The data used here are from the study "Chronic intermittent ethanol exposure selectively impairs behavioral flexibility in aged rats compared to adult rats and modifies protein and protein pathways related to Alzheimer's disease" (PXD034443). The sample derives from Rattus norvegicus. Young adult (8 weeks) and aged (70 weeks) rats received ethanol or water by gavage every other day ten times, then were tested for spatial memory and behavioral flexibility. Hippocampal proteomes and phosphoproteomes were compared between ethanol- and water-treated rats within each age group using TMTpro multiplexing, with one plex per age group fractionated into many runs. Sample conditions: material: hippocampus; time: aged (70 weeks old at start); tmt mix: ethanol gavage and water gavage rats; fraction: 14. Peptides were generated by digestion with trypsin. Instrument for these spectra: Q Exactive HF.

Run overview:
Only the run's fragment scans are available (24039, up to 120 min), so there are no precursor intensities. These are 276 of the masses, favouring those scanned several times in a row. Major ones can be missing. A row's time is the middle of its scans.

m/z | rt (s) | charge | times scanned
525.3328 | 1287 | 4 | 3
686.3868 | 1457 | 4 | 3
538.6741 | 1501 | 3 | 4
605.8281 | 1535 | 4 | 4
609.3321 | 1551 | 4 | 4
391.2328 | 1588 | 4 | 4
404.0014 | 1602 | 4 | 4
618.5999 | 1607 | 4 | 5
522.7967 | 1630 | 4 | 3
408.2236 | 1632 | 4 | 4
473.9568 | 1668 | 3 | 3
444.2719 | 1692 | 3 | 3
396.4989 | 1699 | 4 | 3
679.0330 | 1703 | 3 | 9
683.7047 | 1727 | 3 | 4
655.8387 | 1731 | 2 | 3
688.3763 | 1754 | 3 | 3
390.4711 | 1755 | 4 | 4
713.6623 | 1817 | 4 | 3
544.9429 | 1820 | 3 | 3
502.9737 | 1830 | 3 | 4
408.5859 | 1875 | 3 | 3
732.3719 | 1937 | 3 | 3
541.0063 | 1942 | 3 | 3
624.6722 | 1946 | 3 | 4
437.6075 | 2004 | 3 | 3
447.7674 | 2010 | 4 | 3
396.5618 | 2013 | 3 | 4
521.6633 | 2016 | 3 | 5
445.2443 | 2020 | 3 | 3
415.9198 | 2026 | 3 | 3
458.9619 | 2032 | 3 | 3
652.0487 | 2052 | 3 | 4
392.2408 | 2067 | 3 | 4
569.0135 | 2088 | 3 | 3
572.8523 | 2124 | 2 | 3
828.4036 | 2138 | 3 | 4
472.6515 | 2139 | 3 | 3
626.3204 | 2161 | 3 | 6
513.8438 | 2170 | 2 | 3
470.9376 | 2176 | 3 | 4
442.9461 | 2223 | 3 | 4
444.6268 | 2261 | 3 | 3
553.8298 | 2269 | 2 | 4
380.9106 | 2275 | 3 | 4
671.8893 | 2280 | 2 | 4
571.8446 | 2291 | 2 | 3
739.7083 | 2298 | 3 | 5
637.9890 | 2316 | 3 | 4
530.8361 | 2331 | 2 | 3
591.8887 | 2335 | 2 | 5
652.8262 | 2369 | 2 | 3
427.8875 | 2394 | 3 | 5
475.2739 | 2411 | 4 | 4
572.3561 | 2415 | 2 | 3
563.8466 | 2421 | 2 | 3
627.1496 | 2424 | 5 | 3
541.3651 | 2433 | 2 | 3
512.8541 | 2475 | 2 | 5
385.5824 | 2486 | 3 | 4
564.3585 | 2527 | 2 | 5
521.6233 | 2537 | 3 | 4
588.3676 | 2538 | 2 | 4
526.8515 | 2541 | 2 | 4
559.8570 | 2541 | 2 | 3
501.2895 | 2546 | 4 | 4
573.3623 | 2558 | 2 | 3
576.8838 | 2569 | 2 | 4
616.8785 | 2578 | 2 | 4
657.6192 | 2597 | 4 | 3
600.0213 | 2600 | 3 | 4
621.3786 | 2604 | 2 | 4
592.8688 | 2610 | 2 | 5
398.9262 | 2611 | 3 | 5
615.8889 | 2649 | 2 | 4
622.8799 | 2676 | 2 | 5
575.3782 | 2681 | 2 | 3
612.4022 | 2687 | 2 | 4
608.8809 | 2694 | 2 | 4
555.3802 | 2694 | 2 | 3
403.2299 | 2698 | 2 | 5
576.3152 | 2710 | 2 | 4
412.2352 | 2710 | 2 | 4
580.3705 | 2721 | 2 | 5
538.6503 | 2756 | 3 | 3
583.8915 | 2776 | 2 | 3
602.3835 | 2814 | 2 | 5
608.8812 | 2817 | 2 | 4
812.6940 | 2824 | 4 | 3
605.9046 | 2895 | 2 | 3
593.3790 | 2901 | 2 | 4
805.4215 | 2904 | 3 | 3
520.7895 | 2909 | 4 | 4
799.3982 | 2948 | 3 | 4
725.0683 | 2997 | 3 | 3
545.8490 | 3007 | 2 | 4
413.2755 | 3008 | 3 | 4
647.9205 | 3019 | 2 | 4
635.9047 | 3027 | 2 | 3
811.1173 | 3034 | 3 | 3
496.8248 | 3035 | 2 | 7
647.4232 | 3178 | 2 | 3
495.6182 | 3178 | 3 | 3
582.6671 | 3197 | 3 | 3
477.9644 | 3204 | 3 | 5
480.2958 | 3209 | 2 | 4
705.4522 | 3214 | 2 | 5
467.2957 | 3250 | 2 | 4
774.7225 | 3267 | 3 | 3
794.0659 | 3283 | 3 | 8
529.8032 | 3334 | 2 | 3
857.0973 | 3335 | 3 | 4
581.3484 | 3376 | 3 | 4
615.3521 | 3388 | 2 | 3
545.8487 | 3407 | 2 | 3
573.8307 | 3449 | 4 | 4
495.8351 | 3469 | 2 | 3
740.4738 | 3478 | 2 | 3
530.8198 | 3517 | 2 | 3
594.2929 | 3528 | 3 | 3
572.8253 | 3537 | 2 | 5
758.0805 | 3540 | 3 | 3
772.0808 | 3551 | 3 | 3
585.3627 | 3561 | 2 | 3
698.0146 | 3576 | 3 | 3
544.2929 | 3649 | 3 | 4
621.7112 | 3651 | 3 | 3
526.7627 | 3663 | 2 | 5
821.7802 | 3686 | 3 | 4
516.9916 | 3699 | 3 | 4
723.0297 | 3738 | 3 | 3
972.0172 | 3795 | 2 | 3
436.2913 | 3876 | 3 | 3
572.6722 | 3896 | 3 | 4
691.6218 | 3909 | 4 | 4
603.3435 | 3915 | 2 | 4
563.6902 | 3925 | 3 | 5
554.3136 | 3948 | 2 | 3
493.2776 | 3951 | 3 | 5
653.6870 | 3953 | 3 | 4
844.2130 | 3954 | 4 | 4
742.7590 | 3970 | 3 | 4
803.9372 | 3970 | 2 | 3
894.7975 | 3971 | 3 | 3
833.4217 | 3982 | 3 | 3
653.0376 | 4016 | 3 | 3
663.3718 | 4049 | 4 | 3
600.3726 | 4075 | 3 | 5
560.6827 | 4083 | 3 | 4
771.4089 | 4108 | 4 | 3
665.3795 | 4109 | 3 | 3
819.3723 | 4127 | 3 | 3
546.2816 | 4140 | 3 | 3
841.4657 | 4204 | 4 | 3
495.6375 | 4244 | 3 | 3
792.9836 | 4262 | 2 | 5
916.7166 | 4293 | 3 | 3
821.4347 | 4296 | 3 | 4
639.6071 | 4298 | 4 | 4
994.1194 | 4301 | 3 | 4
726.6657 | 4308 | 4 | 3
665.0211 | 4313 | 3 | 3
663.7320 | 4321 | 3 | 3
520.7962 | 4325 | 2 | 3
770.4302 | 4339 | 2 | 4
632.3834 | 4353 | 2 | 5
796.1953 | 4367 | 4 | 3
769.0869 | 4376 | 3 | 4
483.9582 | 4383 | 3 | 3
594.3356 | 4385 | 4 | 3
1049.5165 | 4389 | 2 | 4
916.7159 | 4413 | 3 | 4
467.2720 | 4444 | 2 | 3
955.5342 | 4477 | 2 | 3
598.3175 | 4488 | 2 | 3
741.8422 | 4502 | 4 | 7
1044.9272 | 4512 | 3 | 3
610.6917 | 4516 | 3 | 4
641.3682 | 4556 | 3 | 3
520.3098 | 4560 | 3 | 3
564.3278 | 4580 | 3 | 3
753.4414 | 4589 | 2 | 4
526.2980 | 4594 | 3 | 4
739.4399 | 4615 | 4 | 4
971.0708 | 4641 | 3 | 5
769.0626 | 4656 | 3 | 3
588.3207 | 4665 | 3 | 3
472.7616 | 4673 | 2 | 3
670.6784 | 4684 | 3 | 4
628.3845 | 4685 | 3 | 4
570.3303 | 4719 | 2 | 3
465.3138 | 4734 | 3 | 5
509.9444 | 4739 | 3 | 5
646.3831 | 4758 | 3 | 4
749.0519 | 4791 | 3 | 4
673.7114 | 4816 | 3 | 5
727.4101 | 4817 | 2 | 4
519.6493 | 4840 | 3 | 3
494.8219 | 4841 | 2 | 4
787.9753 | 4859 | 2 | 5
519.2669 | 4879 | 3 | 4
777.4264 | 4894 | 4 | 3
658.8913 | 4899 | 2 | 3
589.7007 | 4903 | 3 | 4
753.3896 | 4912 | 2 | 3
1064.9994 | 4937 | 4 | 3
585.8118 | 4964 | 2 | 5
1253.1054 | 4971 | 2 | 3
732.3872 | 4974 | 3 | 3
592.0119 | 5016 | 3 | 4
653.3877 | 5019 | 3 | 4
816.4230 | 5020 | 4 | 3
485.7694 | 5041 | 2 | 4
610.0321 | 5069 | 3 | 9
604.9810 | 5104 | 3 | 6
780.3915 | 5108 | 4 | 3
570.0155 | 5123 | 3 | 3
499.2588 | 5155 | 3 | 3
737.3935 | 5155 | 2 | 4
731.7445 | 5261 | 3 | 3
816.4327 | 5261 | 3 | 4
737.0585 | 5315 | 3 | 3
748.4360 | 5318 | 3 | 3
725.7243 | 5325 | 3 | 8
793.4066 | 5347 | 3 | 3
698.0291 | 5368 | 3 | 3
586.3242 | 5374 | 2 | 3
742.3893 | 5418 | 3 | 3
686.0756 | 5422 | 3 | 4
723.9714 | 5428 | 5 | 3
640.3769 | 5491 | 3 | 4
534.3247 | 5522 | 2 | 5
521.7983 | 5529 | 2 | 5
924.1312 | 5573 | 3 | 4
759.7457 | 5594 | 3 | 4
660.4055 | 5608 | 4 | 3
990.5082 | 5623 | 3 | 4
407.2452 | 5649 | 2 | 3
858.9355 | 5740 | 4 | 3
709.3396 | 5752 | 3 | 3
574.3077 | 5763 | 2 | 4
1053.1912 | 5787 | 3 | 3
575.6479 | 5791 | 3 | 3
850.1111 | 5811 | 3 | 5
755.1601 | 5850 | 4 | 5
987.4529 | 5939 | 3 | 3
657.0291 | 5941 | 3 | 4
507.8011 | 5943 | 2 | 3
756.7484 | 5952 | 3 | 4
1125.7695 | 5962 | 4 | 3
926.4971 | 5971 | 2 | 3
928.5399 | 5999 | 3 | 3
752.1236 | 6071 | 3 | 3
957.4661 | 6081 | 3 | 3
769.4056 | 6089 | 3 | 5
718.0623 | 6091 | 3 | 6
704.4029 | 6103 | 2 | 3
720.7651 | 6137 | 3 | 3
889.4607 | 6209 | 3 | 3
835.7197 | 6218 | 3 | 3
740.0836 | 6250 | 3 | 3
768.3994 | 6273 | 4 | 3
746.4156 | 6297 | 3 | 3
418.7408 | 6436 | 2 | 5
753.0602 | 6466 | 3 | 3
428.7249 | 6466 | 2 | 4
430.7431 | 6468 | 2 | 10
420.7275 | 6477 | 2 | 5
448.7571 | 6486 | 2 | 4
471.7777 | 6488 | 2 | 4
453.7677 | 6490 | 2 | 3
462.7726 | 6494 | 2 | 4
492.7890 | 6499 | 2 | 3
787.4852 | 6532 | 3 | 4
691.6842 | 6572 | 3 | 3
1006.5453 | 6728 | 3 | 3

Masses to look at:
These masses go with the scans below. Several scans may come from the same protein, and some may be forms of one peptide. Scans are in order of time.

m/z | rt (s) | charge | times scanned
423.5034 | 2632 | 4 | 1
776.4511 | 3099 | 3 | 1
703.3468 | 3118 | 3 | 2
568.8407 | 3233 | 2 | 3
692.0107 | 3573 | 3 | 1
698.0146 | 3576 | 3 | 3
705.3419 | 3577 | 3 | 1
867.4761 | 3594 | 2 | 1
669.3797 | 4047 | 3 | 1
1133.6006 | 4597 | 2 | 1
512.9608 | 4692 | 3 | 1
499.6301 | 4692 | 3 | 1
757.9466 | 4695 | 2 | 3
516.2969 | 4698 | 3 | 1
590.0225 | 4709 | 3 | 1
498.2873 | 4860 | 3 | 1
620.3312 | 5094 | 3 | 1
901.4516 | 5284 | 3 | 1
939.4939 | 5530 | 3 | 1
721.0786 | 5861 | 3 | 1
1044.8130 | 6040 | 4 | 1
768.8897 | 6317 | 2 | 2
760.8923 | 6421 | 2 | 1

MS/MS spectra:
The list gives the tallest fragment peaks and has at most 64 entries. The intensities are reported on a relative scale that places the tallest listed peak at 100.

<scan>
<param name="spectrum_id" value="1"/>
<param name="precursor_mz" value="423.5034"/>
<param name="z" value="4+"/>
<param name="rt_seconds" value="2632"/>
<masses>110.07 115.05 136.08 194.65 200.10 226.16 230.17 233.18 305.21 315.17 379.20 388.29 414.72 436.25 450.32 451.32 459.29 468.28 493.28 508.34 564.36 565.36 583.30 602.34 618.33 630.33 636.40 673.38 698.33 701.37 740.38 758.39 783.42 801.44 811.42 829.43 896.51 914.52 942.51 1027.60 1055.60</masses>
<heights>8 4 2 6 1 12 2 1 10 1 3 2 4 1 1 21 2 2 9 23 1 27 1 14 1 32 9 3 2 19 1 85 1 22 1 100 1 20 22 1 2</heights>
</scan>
Candidate: (+304.21)-MGHAGAIIAGGK(+304.21) (confidence 99%)
From: Succinate--CoA ligase [ADP/GDP-forming] subunit alpha, mitochondrial (Suclg1, P13086)
What each peak is:
451.32  y1
226.16  y1 2+
508.34  y2
565.36  y3
636.40  y4
436.25  b1
493.28  b2
630.33  b3
701.37  b4
758.39  b5
829.43  b6
942.51  b7
1055.60  b8
740.38  b5-H2O
811.42  b6-H2O
602.34  a3
673.38  a4
801.44  a6
914.52  a7
1027.60  a8
115.05  int GG
200.10  int AGA
110.07  imm. H
305.21  cleaved tag

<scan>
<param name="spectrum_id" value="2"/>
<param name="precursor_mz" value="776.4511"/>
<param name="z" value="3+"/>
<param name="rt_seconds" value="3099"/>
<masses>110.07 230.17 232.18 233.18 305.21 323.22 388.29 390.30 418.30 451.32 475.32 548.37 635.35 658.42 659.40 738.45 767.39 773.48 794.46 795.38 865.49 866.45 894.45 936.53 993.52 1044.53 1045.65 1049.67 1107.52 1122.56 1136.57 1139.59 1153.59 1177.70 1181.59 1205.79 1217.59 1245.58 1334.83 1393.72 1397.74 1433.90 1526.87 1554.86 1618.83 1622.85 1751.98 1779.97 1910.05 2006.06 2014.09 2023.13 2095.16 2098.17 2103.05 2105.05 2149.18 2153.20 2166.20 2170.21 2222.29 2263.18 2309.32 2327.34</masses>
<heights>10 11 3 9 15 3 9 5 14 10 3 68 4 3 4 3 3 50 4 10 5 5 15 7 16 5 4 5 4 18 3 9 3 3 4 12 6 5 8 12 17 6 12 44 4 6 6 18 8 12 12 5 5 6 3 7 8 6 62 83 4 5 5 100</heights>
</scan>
Candidate: (+304.21)-LGC(+57.02)C(+57.02)VVEK(+304.21)PQPK(+304.21) (confidence 99%)
From: CDC42 small effector protein 1 (Cdc42se1, Q5BJM7)
What each peak is:
451.32  y1
548.37  y2
773.48  y4
1205.79  y5
1334.83  y6
1433.90  y7
1910.05  y11
418.30  b1
475.32  b2
635.35  b3
795.38  b4
894.45  b5
993.52  b6
1122.56  b7
1554.86  b8
1779.97  b10
658.42  y3-H2O
659.40  y3-NH3
390.30  a1
767.39  a4
866.45  a5
1526.87  a8
1751.98  a10
2327.34  p
305.21  cleaved tag
Probably mixed in: (+304.21)-GNAM(+15.99)VEEGHFAAEDVK(+304.21) (3+, m/z 776.73): y4 794.46, y5 865.49, y6 936.53, b9 1245.58

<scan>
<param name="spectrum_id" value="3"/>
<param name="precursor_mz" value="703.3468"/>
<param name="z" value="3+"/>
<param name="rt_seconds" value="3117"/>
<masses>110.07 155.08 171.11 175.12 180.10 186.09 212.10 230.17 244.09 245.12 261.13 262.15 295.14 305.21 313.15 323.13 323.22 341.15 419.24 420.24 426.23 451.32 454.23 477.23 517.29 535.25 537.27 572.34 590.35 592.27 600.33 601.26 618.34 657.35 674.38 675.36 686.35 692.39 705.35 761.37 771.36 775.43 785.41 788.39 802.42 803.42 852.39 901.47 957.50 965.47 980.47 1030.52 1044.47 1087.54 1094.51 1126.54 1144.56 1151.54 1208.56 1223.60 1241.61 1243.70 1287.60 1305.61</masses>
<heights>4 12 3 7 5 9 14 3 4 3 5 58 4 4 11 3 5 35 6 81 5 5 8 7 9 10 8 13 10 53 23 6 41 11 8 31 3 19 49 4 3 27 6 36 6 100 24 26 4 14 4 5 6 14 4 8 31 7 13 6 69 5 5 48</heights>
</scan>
Candidate: (+304.21)-DPTGQPGGELM(+15.99)LGGTDSR (confidence 99%)
From: Cathepsin D (Ctsd, P24268)
What each peak is:
175.12  y1
262.15  y2
535.25  y5
592.27  y6
705.35  y7
852.39  y8
965.47  y9
1094.51  y10
1151.54  y11
1208.56  y12
1305.61  y13
420.24  b1
517.29  b2
618.34  b3
675.36  b4
803.42  b5
957.50  b7
245.12  y2-NH3
788.39  y8-CH4SO
901.47  y9-CH4SO
1030.52  y10-CH4SO
1087.54  y11-CH4SO
1144.56  y12-CH4SO
1241.61  y13-CH4SO
1287.60  y13-H2O
600.33  b3-H2O
657.35  b4-H2O
785.41  b5-H2O
1126.54  b9-NH3
590.35  a3
775.43  a5
155.08  int PG
171.11  int LG
186.09  int GQ
212.10  int PGG
244.09  int GGE
261.13  int LM(+15.99)
341.15  int PGGE
454.23  int PGGEL
601.26  int PGGELM(+15.99)
305.21  cleaved tag

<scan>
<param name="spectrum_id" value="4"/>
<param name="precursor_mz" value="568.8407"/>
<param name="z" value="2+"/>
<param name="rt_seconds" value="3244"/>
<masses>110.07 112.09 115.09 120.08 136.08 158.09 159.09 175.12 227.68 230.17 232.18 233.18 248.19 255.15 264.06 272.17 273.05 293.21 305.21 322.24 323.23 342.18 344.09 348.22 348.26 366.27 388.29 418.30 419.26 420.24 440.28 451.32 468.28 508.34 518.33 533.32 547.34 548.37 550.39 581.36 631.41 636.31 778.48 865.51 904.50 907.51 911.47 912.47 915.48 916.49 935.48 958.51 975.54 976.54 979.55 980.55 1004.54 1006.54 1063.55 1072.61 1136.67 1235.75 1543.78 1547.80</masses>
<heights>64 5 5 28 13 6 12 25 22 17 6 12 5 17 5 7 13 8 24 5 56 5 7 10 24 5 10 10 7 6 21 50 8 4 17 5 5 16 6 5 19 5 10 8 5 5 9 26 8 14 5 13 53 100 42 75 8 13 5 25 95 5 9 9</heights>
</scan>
Candidate: (+304.21)-NVLFSPR (confidence 85%)
From: BTB/POZ domain-containing protein 17 (Btbd17, A6HKJ0)
What each peak is:
175.12  y1
272.17  y2
419.26  b1
518.33  b2
631.41  b3
778.48  b4
865.51  b5
158.09  y1-NH3
255.15  y2-NH3
342.18  y3-NH3
1136.67  p
112.09  imm. R-NH3
120.08  imm. F
305.21  cleaved tag

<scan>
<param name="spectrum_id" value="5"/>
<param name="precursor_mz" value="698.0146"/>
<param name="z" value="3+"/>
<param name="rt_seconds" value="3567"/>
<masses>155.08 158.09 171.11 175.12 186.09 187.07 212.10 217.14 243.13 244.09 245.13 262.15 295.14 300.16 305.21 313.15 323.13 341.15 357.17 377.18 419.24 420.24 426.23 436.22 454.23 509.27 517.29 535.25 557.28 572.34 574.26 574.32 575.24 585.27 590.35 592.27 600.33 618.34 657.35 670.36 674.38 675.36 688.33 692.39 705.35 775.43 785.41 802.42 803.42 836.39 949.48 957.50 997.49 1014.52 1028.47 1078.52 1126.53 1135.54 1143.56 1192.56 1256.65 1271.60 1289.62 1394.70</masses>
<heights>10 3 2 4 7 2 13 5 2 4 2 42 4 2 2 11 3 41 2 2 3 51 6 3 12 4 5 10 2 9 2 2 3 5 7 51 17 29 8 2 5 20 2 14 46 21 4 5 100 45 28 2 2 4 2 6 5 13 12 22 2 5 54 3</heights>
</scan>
Compared with scan 3, this peptide measures about 16.00 Da lighter. The peaks in common include that scan's b4, b5, b7, y1, y2, y5, y6 and y7. Moved by the same mass: that scan's y8 to 836.39, y9 to 949.48, y10 to 1078.52, y11 to 1135.54, y12 to 1192.56.
Candidate: (+304.21)-DPTGQPGGELMLGGTDSR (confidence 99%)
From: Cathepsin D (Ctsd, P24268)
What each peak is:
175.12  y1
262.15  y2
377.18  y3
535.25  y5
592.27  y6
705.35  y7
836.39  y8
949.48  y9
1078.52  y10
1135.54  y11
1192.56  y12
1289.62  y13
420.24  b1
517.29  b2
618.34  b3
675.36  b4
803.42  b5
957.50  b7
1014.52  b8
1143.56  b9
1256.65  b10
158.09  y1-NH3
574.26  y6-H2O
575.24  y6-NH3
688.33  y7-NH3
1271.60  y13-H2O
600.33  b3-H2O
657.35  b4-H2O
785.41  b5-H2O
997.49  b8-NH3
1126.53  b9-NH3
590.35  a3
775.43  a5
155.08  int PG
171.11  int LG
186.09  int GQ
187.07  int GE
212.10  int PGG
217.14  int LM-CO
243.13  int EL
244.09  int GGE
245.13  int LM
300.16  int GEL
341.15  int PGGE
357.17  int GGEL
454.23  int PGGEL
585.27  int PGGELM
305.21  cleaved tag

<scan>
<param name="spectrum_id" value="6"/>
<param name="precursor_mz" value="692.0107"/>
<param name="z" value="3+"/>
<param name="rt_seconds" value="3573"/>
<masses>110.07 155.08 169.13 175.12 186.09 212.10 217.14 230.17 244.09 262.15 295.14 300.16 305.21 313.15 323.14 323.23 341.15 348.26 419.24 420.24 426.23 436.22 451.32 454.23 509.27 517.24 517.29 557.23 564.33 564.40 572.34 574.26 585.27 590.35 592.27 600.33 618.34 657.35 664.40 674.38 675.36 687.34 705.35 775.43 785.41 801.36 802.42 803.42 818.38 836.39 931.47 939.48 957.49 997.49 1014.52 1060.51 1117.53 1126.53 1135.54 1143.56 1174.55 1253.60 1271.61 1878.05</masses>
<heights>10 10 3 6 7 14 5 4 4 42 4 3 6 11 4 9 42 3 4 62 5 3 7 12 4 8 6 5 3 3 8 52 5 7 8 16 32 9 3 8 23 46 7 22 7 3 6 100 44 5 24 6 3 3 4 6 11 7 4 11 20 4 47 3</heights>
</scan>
Candidate: no reliable match

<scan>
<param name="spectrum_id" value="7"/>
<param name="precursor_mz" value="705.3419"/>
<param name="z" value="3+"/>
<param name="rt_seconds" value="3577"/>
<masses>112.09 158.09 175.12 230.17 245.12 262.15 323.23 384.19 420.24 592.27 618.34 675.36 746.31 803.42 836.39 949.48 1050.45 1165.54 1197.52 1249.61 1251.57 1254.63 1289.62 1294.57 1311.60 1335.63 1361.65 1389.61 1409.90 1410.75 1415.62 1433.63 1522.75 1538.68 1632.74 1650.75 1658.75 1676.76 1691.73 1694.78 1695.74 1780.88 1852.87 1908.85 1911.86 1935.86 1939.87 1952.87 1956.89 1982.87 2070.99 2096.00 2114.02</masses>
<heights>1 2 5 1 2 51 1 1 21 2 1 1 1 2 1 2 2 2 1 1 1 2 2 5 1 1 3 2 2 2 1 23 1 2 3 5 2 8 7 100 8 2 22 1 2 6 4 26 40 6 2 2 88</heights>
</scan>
Compared with scan 5, the neutral mass is about 21.98 Da heavier. The peaks in common include scan 5's b3, b4, b5, y1, y2, y6, y8 and y9. Shifted by that mass: scan 5's b9 to 1165.54, y13 to 1311.60.
Candidate: (+304.21)-DPTGQPGGELMLGGTDSR with a sodium ion in place of a proton (+21.982 Da) (unlocalised) (confidence 90%)
From: Cathepsin D (Ctsd, P24268)
What each peak is:
175.12  y1
262.15  y2
592.27  y6
836.39  y8
949.48  y9
1311.60  y13
1694.78  y17
420.24  b1
618.34  b3
675.36  b4
803.42  b5
1165.54  b9
1522.75  b12
1852.87  b16
158.09  y1-NH3
245.12  y2-NH3
1197.52  y12-NH3
1294.57  y13-NH3
1676.76  y17-H2O
2114.02  p
384.19  int PTGQ
112.09  imm. R-NH3

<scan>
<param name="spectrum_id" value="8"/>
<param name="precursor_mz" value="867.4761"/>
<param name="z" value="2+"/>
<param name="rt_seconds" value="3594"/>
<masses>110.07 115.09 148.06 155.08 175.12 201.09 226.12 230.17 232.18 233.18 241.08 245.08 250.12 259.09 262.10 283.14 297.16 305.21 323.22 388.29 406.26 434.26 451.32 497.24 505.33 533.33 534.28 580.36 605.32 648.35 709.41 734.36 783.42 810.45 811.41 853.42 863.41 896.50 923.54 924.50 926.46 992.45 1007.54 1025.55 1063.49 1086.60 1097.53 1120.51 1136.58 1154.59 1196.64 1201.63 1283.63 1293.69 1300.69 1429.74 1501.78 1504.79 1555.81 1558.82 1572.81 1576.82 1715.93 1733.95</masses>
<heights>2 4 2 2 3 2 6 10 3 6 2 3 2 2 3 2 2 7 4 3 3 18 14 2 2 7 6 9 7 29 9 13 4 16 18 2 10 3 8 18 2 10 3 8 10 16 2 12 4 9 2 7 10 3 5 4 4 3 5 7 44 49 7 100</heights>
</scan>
Candidate: (+304.21)-EVDYLTEEK(+304.21) (confidence 99%)
From: Ubiquitin-protein ligase E3A (Ube3a, A0ABK0L068)
What each peak is:
451.32  y1
580.36  y2
709.41  y3
810.45  y4
923.54  y5
1086.60  y6
1201.63  y7
1300.69  y8
434.26  b1
533.33  b2
648.35  b3
811.41  b4
924.50  b5
1025.55  b6
1154.59  b7
1283.63  b8
1007.54  b6-H2O
1136.58  b7-H2O
406.26  a1
505.33  a2
783.42  a4
896.50  a5
1733.95  p
305.21  cleaved tag

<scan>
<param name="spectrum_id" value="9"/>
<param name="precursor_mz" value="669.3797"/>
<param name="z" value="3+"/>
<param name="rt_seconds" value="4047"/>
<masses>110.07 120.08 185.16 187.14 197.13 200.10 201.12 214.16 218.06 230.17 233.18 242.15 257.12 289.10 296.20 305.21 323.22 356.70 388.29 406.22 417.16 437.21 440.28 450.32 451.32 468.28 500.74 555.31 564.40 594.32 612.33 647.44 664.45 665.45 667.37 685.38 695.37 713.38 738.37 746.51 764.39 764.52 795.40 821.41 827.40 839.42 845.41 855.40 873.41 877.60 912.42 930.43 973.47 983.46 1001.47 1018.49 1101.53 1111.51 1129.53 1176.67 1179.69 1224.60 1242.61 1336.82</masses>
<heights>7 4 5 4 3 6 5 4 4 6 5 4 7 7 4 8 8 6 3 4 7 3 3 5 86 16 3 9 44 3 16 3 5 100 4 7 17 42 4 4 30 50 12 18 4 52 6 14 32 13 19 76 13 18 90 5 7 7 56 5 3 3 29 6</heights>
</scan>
Candidate: (+304.21)-YSGTC(+57.02)GAQLVTLK(+304.21) (confidence 99%)
From: Lysosome-associated membrane glycoprotein 1 (Lamp1, P14562)
What each peak is:
451.32  y1
564.40  y2
665.45  y3
764.52  y4
877.60  y5
468.28  b1
555.31  b2
612.33  b3
713.38  b4
873.41  b5
930.43  b6
1001.47  b7
1129.53  b8
1242.61  b9
647.44  y3-H2O
746.51  y4-H2O
594.32  b3-H2O
695.37  b4-H2O
855.40  b5-H2O
912.42  b6-H2O
983.46  b7-H2O
1111.51  b8-H2O
1224.60  b9-H2O
440.28  a1
685.38  a4
845.41  a5
973.47  a7
1101.53  a8
200.10  int AQ
201.12  int VT
214.16  int QL-CO
218.06  int C(+57.02)G
242.15  int QL
257.12  int GAQ
289.10  int C(+57.02)GA
417.16  int C(+57.02)GAQ
305.21  cleaved tag

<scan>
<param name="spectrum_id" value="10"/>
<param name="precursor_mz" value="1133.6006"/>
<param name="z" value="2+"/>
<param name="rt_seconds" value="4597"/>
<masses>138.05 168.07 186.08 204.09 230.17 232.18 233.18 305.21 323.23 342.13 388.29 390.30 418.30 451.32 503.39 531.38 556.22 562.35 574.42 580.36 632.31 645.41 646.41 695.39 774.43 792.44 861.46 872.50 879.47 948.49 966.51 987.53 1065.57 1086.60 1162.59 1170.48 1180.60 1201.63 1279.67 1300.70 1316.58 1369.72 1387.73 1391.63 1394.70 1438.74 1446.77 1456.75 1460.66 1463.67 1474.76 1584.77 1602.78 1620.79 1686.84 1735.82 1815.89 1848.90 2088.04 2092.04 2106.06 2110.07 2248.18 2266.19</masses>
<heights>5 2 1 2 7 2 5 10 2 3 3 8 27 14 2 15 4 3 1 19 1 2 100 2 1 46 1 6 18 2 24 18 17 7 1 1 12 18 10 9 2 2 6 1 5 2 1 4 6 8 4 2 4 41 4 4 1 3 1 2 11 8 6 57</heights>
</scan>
Candidate: (+304.21)-LLDPEDVDVSSPDEK(+304.21) (confidence 99%)
From: Dystonin (Dst, A0A8I5ZQD4)
What each peak is:
451.32  y1
580.36  y2
695.39  y3
792.44  y4
879.47  y5
966.51  y6
1065.57  y7
1180.60  y8
1279.67  y9
1394.70  y10
1620.79  y12
1735.82  y13
1848.90  y14
418.30  b1
531.38  b2
646.41  b3
872.50  b5
987.53  b6
1086.60  b7
1201.63  b8
1300.70  b9
1387.73  b10
1474.76  b11
1686.84  b13
1815.89  b14
562.35  y2-H2O
774.43  y4-H2O
861.46  y5-H2O
948.49  y6-H2O
1162.59  y8-H2O
1602.78  y12-H2O
1369.72  b10-H2O
1456.75  b11-H2O
390.30  a1
503.39  a2
1446.77  a11
2266.19  p
342.13  int DPE
556.22  int PEDVD
305.21  cleaved tag

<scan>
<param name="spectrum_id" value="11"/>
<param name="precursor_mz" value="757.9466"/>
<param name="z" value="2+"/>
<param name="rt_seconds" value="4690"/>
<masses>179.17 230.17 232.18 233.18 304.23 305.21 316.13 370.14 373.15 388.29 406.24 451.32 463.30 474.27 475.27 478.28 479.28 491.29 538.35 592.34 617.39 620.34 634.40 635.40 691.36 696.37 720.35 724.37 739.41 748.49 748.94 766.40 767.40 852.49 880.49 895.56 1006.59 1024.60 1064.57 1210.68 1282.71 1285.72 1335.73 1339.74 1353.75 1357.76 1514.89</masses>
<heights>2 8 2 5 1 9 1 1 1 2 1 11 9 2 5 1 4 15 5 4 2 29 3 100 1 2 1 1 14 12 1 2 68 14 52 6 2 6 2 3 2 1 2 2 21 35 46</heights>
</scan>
Candidate: (+304.21)-WEFIPSK(+304.21) (confidence 99%)
From: V-type proton ATPase catalytic subunit A (Atp6v1a, A0A1W2Q641)
What each peak is:
451.32  y1
538.35  y2
635.40  y3
748.49  y4
895.56  y5
1024.60  y6
491.29  b1
620.34  b2
767.40  b3
880.49  b4
1064.57  b6
617.39  y3-H2O
1006.59  y6-H2O
463.30  a1
592.34  a2
739.41  a3
852.49  a4
748.94  p-H2O 2+
1514.89  p
305.21  cleaved tag

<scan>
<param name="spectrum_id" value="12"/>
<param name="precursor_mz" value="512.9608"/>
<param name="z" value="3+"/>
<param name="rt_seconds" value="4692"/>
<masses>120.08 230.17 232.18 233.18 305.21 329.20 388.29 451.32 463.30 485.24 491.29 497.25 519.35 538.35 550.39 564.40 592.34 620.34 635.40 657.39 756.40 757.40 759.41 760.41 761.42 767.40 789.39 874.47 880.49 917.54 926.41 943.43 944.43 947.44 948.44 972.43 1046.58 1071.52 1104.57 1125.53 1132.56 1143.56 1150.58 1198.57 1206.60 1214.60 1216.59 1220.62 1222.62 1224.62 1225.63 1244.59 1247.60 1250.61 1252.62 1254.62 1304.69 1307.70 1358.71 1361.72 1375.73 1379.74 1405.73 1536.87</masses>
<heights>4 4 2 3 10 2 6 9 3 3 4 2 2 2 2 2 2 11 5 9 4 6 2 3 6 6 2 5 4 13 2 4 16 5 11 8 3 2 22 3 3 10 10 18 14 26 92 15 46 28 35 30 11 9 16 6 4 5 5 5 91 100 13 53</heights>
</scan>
Candidate: unknown

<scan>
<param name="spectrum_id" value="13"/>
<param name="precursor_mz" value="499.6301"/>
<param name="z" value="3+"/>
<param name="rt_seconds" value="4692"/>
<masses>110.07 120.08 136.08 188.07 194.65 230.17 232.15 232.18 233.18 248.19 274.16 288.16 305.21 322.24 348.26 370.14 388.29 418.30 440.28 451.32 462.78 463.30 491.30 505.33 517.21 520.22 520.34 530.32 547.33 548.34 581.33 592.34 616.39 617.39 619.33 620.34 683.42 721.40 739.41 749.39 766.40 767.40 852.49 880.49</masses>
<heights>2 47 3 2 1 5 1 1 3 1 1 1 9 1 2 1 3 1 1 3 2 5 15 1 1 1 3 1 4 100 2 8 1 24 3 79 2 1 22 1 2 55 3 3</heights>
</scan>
Against scan 11, the neutral mass is about 18.01 Da lighter. The peaks in common include scan 11's b1, b2, b3, b4 and y1. Moved by the same mass: that scan's y2 to 520.34, y3 to 617.39.
Candidate: (+304.21)-WEFIPS(-18.01)K(+304.21) (confidence 90%)
From: V-type proton ATPase catalytic subunit A (Atp6v1a, A0A1W2Q641)
What each peak is:
451.32  y1
520.34  y2
617.39  y3
491.30  b1
620.34  b2
767.40  b3
880.49  b4
749.39  b3-H2O
463.30  a1
592.34  a2
739.41  a3
852.49  a4
120.08  imm. F
305.21  cleaved tag

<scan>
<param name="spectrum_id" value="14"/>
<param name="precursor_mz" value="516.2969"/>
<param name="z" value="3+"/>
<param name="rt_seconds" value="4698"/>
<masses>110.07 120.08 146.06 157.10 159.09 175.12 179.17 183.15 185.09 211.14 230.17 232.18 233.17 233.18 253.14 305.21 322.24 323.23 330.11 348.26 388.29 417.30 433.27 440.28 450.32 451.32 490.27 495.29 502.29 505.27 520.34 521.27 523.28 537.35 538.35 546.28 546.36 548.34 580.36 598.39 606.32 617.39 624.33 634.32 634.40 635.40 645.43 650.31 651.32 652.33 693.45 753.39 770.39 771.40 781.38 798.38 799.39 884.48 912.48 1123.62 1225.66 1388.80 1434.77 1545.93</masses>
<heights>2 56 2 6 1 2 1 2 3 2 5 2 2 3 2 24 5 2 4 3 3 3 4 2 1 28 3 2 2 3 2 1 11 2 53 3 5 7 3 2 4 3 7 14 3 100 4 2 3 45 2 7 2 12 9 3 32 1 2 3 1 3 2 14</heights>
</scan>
Relative to scan 11, this peptide measures about 31.99 Da heavier. Shared peaks include scan 11's y1, y2 and y3. Shifted by that mass: that scan's b1 to 523.28, b2 to 652.33, b3 to 799.39, b4 to 912.48.
Candidate: (+304.21)-W(+31.99)EFIPSK(+304.21) (confidence 90%)
From: V-type proton ATPase catalytic subunit A (Atp6v1a, A0A1W2Q641)
What each peak is:
451.32  y1
538.35  y2
635.40  y3
523.28  b1
652.33  b2
799.39  b3
912.48  b4
520.34  y2-H2O
617.39  y3-H2O
634.32  b2-H2O
781.38  b3-H2O
495.29  a1
624.33  a2
771.40  a3
884.48  a4
157.10  int PS-CO
183.15  int IP-CO
185.09  int PS
211.14  int IP
120.08  imm. F
159.09  imm. W
305.21  cleaved tag

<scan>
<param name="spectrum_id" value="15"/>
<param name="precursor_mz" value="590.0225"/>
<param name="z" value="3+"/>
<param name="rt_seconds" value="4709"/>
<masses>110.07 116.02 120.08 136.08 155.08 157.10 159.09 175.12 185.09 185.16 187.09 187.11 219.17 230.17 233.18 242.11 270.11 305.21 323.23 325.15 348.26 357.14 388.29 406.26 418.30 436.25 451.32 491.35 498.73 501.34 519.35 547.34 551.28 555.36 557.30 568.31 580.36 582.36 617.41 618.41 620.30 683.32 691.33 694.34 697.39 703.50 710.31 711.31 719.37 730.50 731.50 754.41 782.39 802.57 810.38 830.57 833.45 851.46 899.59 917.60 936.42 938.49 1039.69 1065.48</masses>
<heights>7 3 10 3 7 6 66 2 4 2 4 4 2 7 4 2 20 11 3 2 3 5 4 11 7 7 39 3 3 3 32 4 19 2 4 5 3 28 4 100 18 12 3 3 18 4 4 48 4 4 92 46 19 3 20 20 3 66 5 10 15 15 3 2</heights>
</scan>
Candidate: (+304.21)-TLVLVSPGDMK(+304.21) (confidence 99%)
From: non-specific serine/threonine protein kinase (Ttbk1, A0A8I5ZQS3)
What each peak is:
451.32  y1
582.36  y2
697.39  y3
754.41  y4
851.46  y5
938.49  y6
406.26  b1
519.35  b2
618.41  b3
731.50  b4
830.57  b5
917.60  b6
833.45  y5-H2O
501.34  b2-H2O
899.59  b6-H2O
491.35  a2
703.50  a4
802.57  a5
155.08  int PG
157.10  int SP-CO
185.09  int SP
187.11  int VS
242.11  int SPG
270.11  int PGD
357.14  int SPGD
305.21  cleaved tag

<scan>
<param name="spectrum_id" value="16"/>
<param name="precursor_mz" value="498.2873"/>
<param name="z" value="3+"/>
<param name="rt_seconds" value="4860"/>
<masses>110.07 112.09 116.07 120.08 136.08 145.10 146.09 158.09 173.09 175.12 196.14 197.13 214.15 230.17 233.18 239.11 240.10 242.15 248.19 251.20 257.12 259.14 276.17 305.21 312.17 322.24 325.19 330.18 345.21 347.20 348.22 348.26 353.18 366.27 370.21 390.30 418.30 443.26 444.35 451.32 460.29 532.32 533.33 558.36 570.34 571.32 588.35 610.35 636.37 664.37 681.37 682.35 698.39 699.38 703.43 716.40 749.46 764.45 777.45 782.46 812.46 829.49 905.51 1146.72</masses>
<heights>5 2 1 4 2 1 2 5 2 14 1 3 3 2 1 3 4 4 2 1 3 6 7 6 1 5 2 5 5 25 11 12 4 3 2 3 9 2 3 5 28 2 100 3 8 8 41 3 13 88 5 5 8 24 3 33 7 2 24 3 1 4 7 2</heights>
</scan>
Candidate: (+304.21)-LDMLQQIATR (confidence 99%)
From: Dystonin (Dst, A0A8I5ZQD4)
What each peak is:
175.12  y1
276.17  y2
347.20  y3
460.29  y4
588.35  y5
716.40  y6
829.49  y7
418.30  b1
533.33  b2
664.37  b3
777.45  b4
905.51  b5
158.09  y1-NH3
259.14  y2-NH3
330.18  y3-NH3
443.26  y4-NH3
570.34  y5-H2O
571.32  y5-NH3
698.39  y6-H2O
699.38  y6-NH3
812.46  y7-NH3
390.30  a1
636.37  a3
749.46  a4
145.10  int AT-CO
173.09  int AT
214.15  int LQ-CO
242.15  int LQ
257.12  int QQ
370.21  int LQQ
112.09  imm. R-NH3
305.21  cleaved tag

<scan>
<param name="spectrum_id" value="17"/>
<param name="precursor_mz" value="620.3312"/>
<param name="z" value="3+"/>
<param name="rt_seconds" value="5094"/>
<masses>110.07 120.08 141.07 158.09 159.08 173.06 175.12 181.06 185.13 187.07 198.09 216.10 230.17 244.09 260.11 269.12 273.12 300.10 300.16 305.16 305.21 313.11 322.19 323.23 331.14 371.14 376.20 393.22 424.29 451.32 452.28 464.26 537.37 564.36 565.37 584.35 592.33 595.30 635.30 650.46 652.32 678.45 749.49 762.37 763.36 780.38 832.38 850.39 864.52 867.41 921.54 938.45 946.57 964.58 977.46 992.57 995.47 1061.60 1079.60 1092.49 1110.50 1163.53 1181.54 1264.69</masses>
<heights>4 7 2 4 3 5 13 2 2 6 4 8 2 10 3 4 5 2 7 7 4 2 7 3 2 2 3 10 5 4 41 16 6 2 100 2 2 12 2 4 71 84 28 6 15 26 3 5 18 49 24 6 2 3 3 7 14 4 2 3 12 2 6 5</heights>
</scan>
Candidate: (+304.21)-FILADGASQGMAAFR (confidence 99%)
From: Dystonin (Dst, A0A8I5ZQD4)
What each peak is:
175.12  y1
322.19  y2
393.22  y3
464.26  y4
595.30  y5
652.32  y6
780.38  y7
867.41  y8
938.45  y9
995.47  y10
1110.50  y11
1181.54  y12
452.28  b1
565.37  b2
678.45  b3
749.49  b4
864.52  b5
921.54  b6
992.57  b7
1079.60  b8
1264.69  b10
158.09  y1-NH3
305.16  y2-NH3
376.20  y3-NH3
635.30  y6-NH3
763.36  y7-NH3
850.39  y8-NH3
977.46  y10-H2O
1092.49  y11-H2O
1163.53  y12-H2O
1061.60  b8-H2O
424.29  a1
537.37  a2
650.46  a3
964.58  a7
141.07  int AS-H2O
159.08  int AS
173.06  int DG
185.13  int LA
187.07  int AD
198.09  int SQ-H2O
216.10  int SQ
244.09  int ADG
260.11  int GMA
273.12  int SQG
300.16  int LAD
331.14  int GMAA
120.08  imm. F
305.21  cleaved tag

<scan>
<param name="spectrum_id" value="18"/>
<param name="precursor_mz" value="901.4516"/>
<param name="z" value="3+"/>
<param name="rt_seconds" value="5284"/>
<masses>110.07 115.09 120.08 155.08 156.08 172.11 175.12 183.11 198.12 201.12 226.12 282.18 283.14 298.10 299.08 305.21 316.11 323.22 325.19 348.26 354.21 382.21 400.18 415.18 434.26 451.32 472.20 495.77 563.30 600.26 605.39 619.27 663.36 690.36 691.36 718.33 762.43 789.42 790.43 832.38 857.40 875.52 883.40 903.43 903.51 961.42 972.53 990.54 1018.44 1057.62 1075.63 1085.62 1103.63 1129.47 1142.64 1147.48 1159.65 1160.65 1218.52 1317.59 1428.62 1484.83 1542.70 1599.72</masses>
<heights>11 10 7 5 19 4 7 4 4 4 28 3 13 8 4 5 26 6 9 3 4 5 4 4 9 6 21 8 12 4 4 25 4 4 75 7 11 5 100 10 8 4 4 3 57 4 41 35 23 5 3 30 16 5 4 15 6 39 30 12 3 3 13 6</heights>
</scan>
Candidate: (+304.21)-EEQVISLGPQVAEGENVFGVC(+57.02)H (confidence 99%)
From: Small ribosomal subunit protein uS11 (Rps14, P13471)
What each peak is:
156.08  y1
316.11  y2
415.18  y3
472.20  y4
619.27  y5
718.33  y6
832.38  y7
961.42  y8
1018.44  y9
1147.48  y10
1218.52  y11
1317.59  y12
1542.70  y14
1599.72  y15
434.26  b1
563.30  b2
691.36  b3
790.43  b4
903.51  b5
990.54  b6
1103.63  b7
1160.65  b8
1484.83  b11
298.10  y2-H2O
1129.47  y10-H2O
1428.62  y13-NH3
972.53  b6-H2O
1085.62  b7-H2O
1142.64  b8-H2O
663.36  a3
762.43  a4
875.52  a5
1075.63  a7
155.08  int GP
183.11  int IS-H2O
198.12  int PQ-CO
201.12  int IS
226.12  int PQ
283.14  int GPQ
325.19  int PQV
382.21  int GPQV
110.07  imm. H
120.08  imm. F
305.21  cleaved tag

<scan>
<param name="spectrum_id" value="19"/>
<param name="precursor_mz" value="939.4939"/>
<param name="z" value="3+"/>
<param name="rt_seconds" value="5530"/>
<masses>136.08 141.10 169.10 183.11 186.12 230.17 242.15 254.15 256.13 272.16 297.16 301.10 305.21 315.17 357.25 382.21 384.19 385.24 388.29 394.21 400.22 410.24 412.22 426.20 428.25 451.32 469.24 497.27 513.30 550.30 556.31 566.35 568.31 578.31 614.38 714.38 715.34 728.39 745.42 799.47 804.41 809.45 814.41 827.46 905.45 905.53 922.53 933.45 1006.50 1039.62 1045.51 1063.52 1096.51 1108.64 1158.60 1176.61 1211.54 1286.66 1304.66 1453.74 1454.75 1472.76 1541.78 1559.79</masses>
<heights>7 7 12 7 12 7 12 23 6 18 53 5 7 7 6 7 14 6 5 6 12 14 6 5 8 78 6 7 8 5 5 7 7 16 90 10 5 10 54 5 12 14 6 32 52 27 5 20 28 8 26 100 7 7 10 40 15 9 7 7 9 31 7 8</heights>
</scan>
Candidate: ISALQSAGVIVSMSPAQLGTC(+57.02)MYK(+304.21) (confidence 99%)
From: Succinate--CoA ligase [ADP/GDP-forming] subunit alpha, mitochondrial (Suclg1, P13086)
What each peak is:
451.32  y1
614.38  y2
745.42  y3
905.45  y4
1006.50  y5
1063.52  y6
1176.61  y7
1304.66  y8
1472.76  y10
1559.79  y11
272.16  b3
385.24  b4
513.30  b5
728.39  b8
827.46  b9
1039.62  b11
1045.51  y6-H2O
1158.60  y7-H2O
1286.66  y8-H2O
1454.75  y10-H2O
1541.78  y11-H2O
183.11  b2-H2O
254.15  b3-H2O
809.45  b9-H2O
922.53  b10-H2O
1108.64  b12-H2O
357.25  a4
799.47  a9
141.10  int PA-CO
169.10  int PA
242.15  int LQ
256.13  int SPA
297.16  int PAQ
315.17  int SAGV
384.19  int SPAQ
400.22  int SALQ
410.24  int PAQL
568.31  int PAQLGT
136.08  imm. Y
305.21  cleaved tag

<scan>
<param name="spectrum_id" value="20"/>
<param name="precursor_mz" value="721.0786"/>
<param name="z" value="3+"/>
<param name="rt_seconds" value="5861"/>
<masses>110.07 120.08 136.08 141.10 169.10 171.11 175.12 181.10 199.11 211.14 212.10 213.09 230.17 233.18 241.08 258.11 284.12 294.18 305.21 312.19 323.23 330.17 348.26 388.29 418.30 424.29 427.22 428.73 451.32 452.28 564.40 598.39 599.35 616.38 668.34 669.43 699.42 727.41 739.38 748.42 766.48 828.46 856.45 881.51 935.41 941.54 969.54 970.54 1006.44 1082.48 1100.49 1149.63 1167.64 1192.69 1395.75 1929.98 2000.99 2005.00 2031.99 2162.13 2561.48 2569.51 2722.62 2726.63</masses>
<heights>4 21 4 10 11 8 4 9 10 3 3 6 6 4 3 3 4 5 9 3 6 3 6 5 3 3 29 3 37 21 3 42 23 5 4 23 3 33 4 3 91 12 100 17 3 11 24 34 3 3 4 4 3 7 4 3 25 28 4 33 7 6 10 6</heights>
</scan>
Candidate: (+304.21)-FFQELPTLDPAFK(+304.21) (confidence 99%)
From: Pyridoxal-dependent decarboxylase domain-containing protein 1 (Pdxdc1, A0A1W2Q6L1)
What each peak is:
451.32  y1
598.39  y2
669.43  y3
766.48  y4
881.51  y5
1192.69  y8
452.28  b1
599.35  b2
727.41  b3
856.45  b4
969.54  b5
1167.64  b7
1395.75  b9
1149.63  b7-H2O
424.29  a1
699.42  a3
828.46  a4
941.54  a5
141.10  int PA-CO
169.10  int PA
171.11  int PT-CO
181.10  int PT-H2O
199.11  int PT
211.14  int LP
213.09  int DP
258.11  int QE
284.12  int DPA
294.18  int LPT-H2O
312.19  int LPT
330.17  int TLD
427.22  int PTLD
120.08  imm. F
305.21  cleaved tag

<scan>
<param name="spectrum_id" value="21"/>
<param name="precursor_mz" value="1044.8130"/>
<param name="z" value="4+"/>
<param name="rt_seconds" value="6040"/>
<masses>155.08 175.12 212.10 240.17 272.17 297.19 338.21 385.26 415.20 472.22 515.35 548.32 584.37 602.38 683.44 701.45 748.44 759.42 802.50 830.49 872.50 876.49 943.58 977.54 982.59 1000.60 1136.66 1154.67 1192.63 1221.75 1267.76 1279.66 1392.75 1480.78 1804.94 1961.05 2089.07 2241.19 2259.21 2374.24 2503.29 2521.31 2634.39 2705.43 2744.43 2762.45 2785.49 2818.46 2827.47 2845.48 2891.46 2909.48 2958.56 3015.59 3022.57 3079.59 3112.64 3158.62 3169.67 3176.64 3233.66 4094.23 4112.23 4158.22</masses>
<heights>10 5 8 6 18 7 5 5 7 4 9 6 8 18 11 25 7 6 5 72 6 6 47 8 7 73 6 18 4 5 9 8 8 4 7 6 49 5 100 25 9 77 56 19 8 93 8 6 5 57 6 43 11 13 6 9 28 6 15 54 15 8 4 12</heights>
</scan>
Candidate: (+304.21)-PLSVELGPGIM(+15.99)GAIFDGIQRPLSDISSQTQSIYIPR (confidence 98%)
From: V-type proton ATPase catalytic subunit A (Atp6v1a, A0A1W2Q641)
What each peak is:
175.12  y1
272.17  y2
385.26  y3
548.32  y4
748.44  y6
876.49  y7
977.54  y8
1192.63  y10
1279.66  y11
1392.75  y12
1804.94  y16
1961.05  y17
2259.21  y20
2374.24  y21
2521.31  y22
2634.39  y23
2705.43  y24
2762.45  y25
2909.48  y26
3022.57  y27
3079.59  y28
3176.64  y29
3233.66  y30
515.35  b2
602.38  b3
701.45  b4
830.49  b5
943.58  b6
1000.60  b7
1154.67  b9
1267.76  b10
2241.19  y20-H2O
2503.29  y22-H2O
2744.43  y25-H2O
2845.48  y26-CH4SO
2891.46  y26-H2O
2958.56  y27-CH4SO
3015.59  y28-CH4SO
3112.64  y29-CH4SO
3158.62  y29-H2O
3169.67  y30-CH4SO
584.37  b3-H2O
683.44  b4-H2O
982.59  b7-H2O
1136.66  b9-H2O
802.50  a5
155.08  int GP
212.10  int GPG
415.20  int PGIM(+15.99)
472.22  int PGIM(+15.99)G

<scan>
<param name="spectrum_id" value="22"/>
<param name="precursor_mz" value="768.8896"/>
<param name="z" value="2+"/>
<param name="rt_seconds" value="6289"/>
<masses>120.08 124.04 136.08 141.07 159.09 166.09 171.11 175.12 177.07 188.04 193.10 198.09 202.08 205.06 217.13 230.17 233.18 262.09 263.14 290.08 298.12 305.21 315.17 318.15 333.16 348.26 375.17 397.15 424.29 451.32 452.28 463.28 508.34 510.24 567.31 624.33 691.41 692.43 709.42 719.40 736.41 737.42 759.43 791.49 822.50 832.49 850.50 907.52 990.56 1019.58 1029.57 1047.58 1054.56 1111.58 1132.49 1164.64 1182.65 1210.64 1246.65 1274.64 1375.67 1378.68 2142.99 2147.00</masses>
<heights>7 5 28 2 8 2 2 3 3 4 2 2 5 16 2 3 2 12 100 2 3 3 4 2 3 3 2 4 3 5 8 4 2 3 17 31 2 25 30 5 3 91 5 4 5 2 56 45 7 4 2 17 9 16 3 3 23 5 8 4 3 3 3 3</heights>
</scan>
Candidate: (+304.21)-FDGILGM(+15.99)GYPF (confidence 99%)
From: Cathepsin D (Ctsd, P24268)
What each peak is:
166.09  y1
263.14  y2
452.28  b1
567.31  b2
624.33  b3
737.42  b4
850.50  b5
907.52  b6
1054.56  b7
1111.58  b8
1274.64  b9
719.40  b4-H2O
832.49  b5-H2O
990.56  b7-CH4SO
1047.58  b8-CH4SO
1210.64  b9-CH4SO
424.29  a1
709.42  a4
822.50  a5
1246.65  a9
171.11  int GI
177.07  int GM(+15.99)-CO
205.06  int GM(+15.99)
262.09  int GM(+15.99)G
318.15  int LGM(+15.99)
375.17  int LGM(+15.99)G
120.08  imm. F
136.08  imm. Y
305.21  cleaved tag

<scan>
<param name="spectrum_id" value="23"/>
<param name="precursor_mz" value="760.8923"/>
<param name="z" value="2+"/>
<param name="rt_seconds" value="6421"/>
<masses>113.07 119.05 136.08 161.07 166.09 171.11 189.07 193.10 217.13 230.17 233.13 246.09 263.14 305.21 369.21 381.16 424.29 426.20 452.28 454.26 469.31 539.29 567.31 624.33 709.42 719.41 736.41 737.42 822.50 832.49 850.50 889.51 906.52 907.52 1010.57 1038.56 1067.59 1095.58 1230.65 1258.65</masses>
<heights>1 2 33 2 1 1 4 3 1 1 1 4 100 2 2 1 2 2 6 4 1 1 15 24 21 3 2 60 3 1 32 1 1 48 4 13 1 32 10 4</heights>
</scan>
Compared with scan 22, the neutral mass is about 15.99 Da lighter. The peaks in common include scan 22's b1, b2, b3, b4, b5, b6, y1 and y2. Moved by the same mass: scan 22's b7 to 1038.56, b8 to 1095.58, b9 to 1258.65.
Candidate: (+304.21)-FDGILGMGYPF (confidence 99%)
From: Cathepsin D (Ctsd, P24268)
What each peak is:
166.09  y1
263.14  y2
426.20  y3
452.28  b1
567.31  b2
624.33  b3
737.42  b4
850.50  b5
907.52  b6
1038.56  b7
1095.58  b8
1258.65  b9
719.41  b4-H2O
832.49  b5-H2O
889.51  b6-H2O
424.29  a1
709.42  a4
822.50  a5
1010.57  a7
1067.59  a8
1230.65  a9
161.07  int GM-CO
171.11  int GI
189.07  int GM
246.09  int GMG
136.08  imm. Y
305.21  cleaved tag

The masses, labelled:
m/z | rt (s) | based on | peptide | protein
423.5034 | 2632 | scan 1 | (+304.21)-MGHAGAIIAGGK(+304.21) | Suclg1
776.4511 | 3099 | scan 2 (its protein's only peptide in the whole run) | (+304.21)-LGC(+57.02)C(+57.02)VVEK(+304.21)PQPK(+304.21) | Cdc42se1 (rests on one peptide)
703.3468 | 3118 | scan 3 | (+304.21)-DPTGQPGGELM(+15.99)LGGTDSR | Ctsd
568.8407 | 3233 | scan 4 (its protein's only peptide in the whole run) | (+304.21)-NVLFSPR | Btbd17 (rests on one peptide)
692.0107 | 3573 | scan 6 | unknown | -
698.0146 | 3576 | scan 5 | (+304.21)-DPTGQPGGELMLGGTDSR | Ctsd
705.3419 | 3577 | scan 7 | (+304.21)-DPTGQPGGELMLGGTDSR with a sodium ion in place of a proton (+21.982 Da); the site is not settled | Ctsd
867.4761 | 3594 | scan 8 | (+304.21)-EVDYLTEEK(+304.21) | Ube3a
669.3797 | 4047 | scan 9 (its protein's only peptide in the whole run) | (+304.21)-YSGTC(+57.02)GAQLVTLK(+304.21) | Lamp1 (rests on one peptide)
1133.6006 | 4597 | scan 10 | (+304.21)-LLDPEDVDVSSPDEK(+304.21) | Dst
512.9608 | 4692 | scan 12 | unknown | -
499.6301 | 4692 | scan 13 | (+304.21)-WEFIPS(-18.01)K(+304.21) | Atp6v1a
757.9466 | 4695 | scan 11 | (+304.21)-WEFIPSK(+304.21) | Atp6v1a
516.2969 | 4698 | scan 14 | (+304.21)-W(+31.99)EFIPSK(+304.21) | Atp6v1a
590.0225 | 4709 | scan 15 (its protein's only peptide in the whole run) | (+304.21)-TLVLVSPGDMK(+304.21) | Ttbk1 (rests on one peptide)
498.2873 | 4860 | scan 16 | (+304.21)-LDMLQQIATR | Dst
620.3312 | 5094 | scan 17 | (+304.21)-FILADGASQGMAAFR | Dst
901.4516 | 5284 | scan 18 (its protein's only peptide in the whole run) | (+304.21)-EEQVISLGPQVAEGENVFGVC(+57.02)H | Rps14 (rests on one peptide)
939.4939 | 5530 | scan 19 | ISALQSAGVIVSMSPAQLGTC(+57.02)MYK(+304.21) | Suclg1
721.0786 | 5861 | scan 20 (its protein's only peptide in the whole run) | (+304.21)-FFQELPTLDPAFK(+304.21) | Pdxdc1 (rests on one peptide)
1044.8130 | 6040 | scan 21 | (+304.21)-PLSVELGPGIM(+15.99)GAIFDGIQRPLSDISSQTQSIYIPR | Atp6v1a
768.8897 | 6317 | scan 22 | (+304.21)-FDGILGM(+15.99)GYPF | Ctsd
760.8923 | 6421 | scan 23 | (+304.21)-FDGILGMGYPF | Ctsd

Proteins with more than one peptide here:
- Scans 1 and 19: 2 peptides of Succinate--CoA ligase [ADP/GDP-forming] subunit alpha, mitochondrial (Suclg1, P13086). These scans cover residues 297-308 and 315-338 of its 346 residues.
- Scans 3, 5, 7, 22 and 23: 2 peptides of Cathepsin D (Ctsd, P24268). These scans cover residues 190-200 and 231-248 of its 407 residues.
- Scans 10, 16 and 17: 3 peptides of Dystonin (Dst, A0A8I5ZQD4). These scans cover residues 405-419, 561-570 and 7481-7495 of its 7701 residues.
- Scans 11, 13, 14 and 21: 2 peptides of V-type proton ATPase catalytic subunit A (Atp6v1a, A0A1W2Q641). These scans cover residues 131-166 and 179-185 of its 663 residues.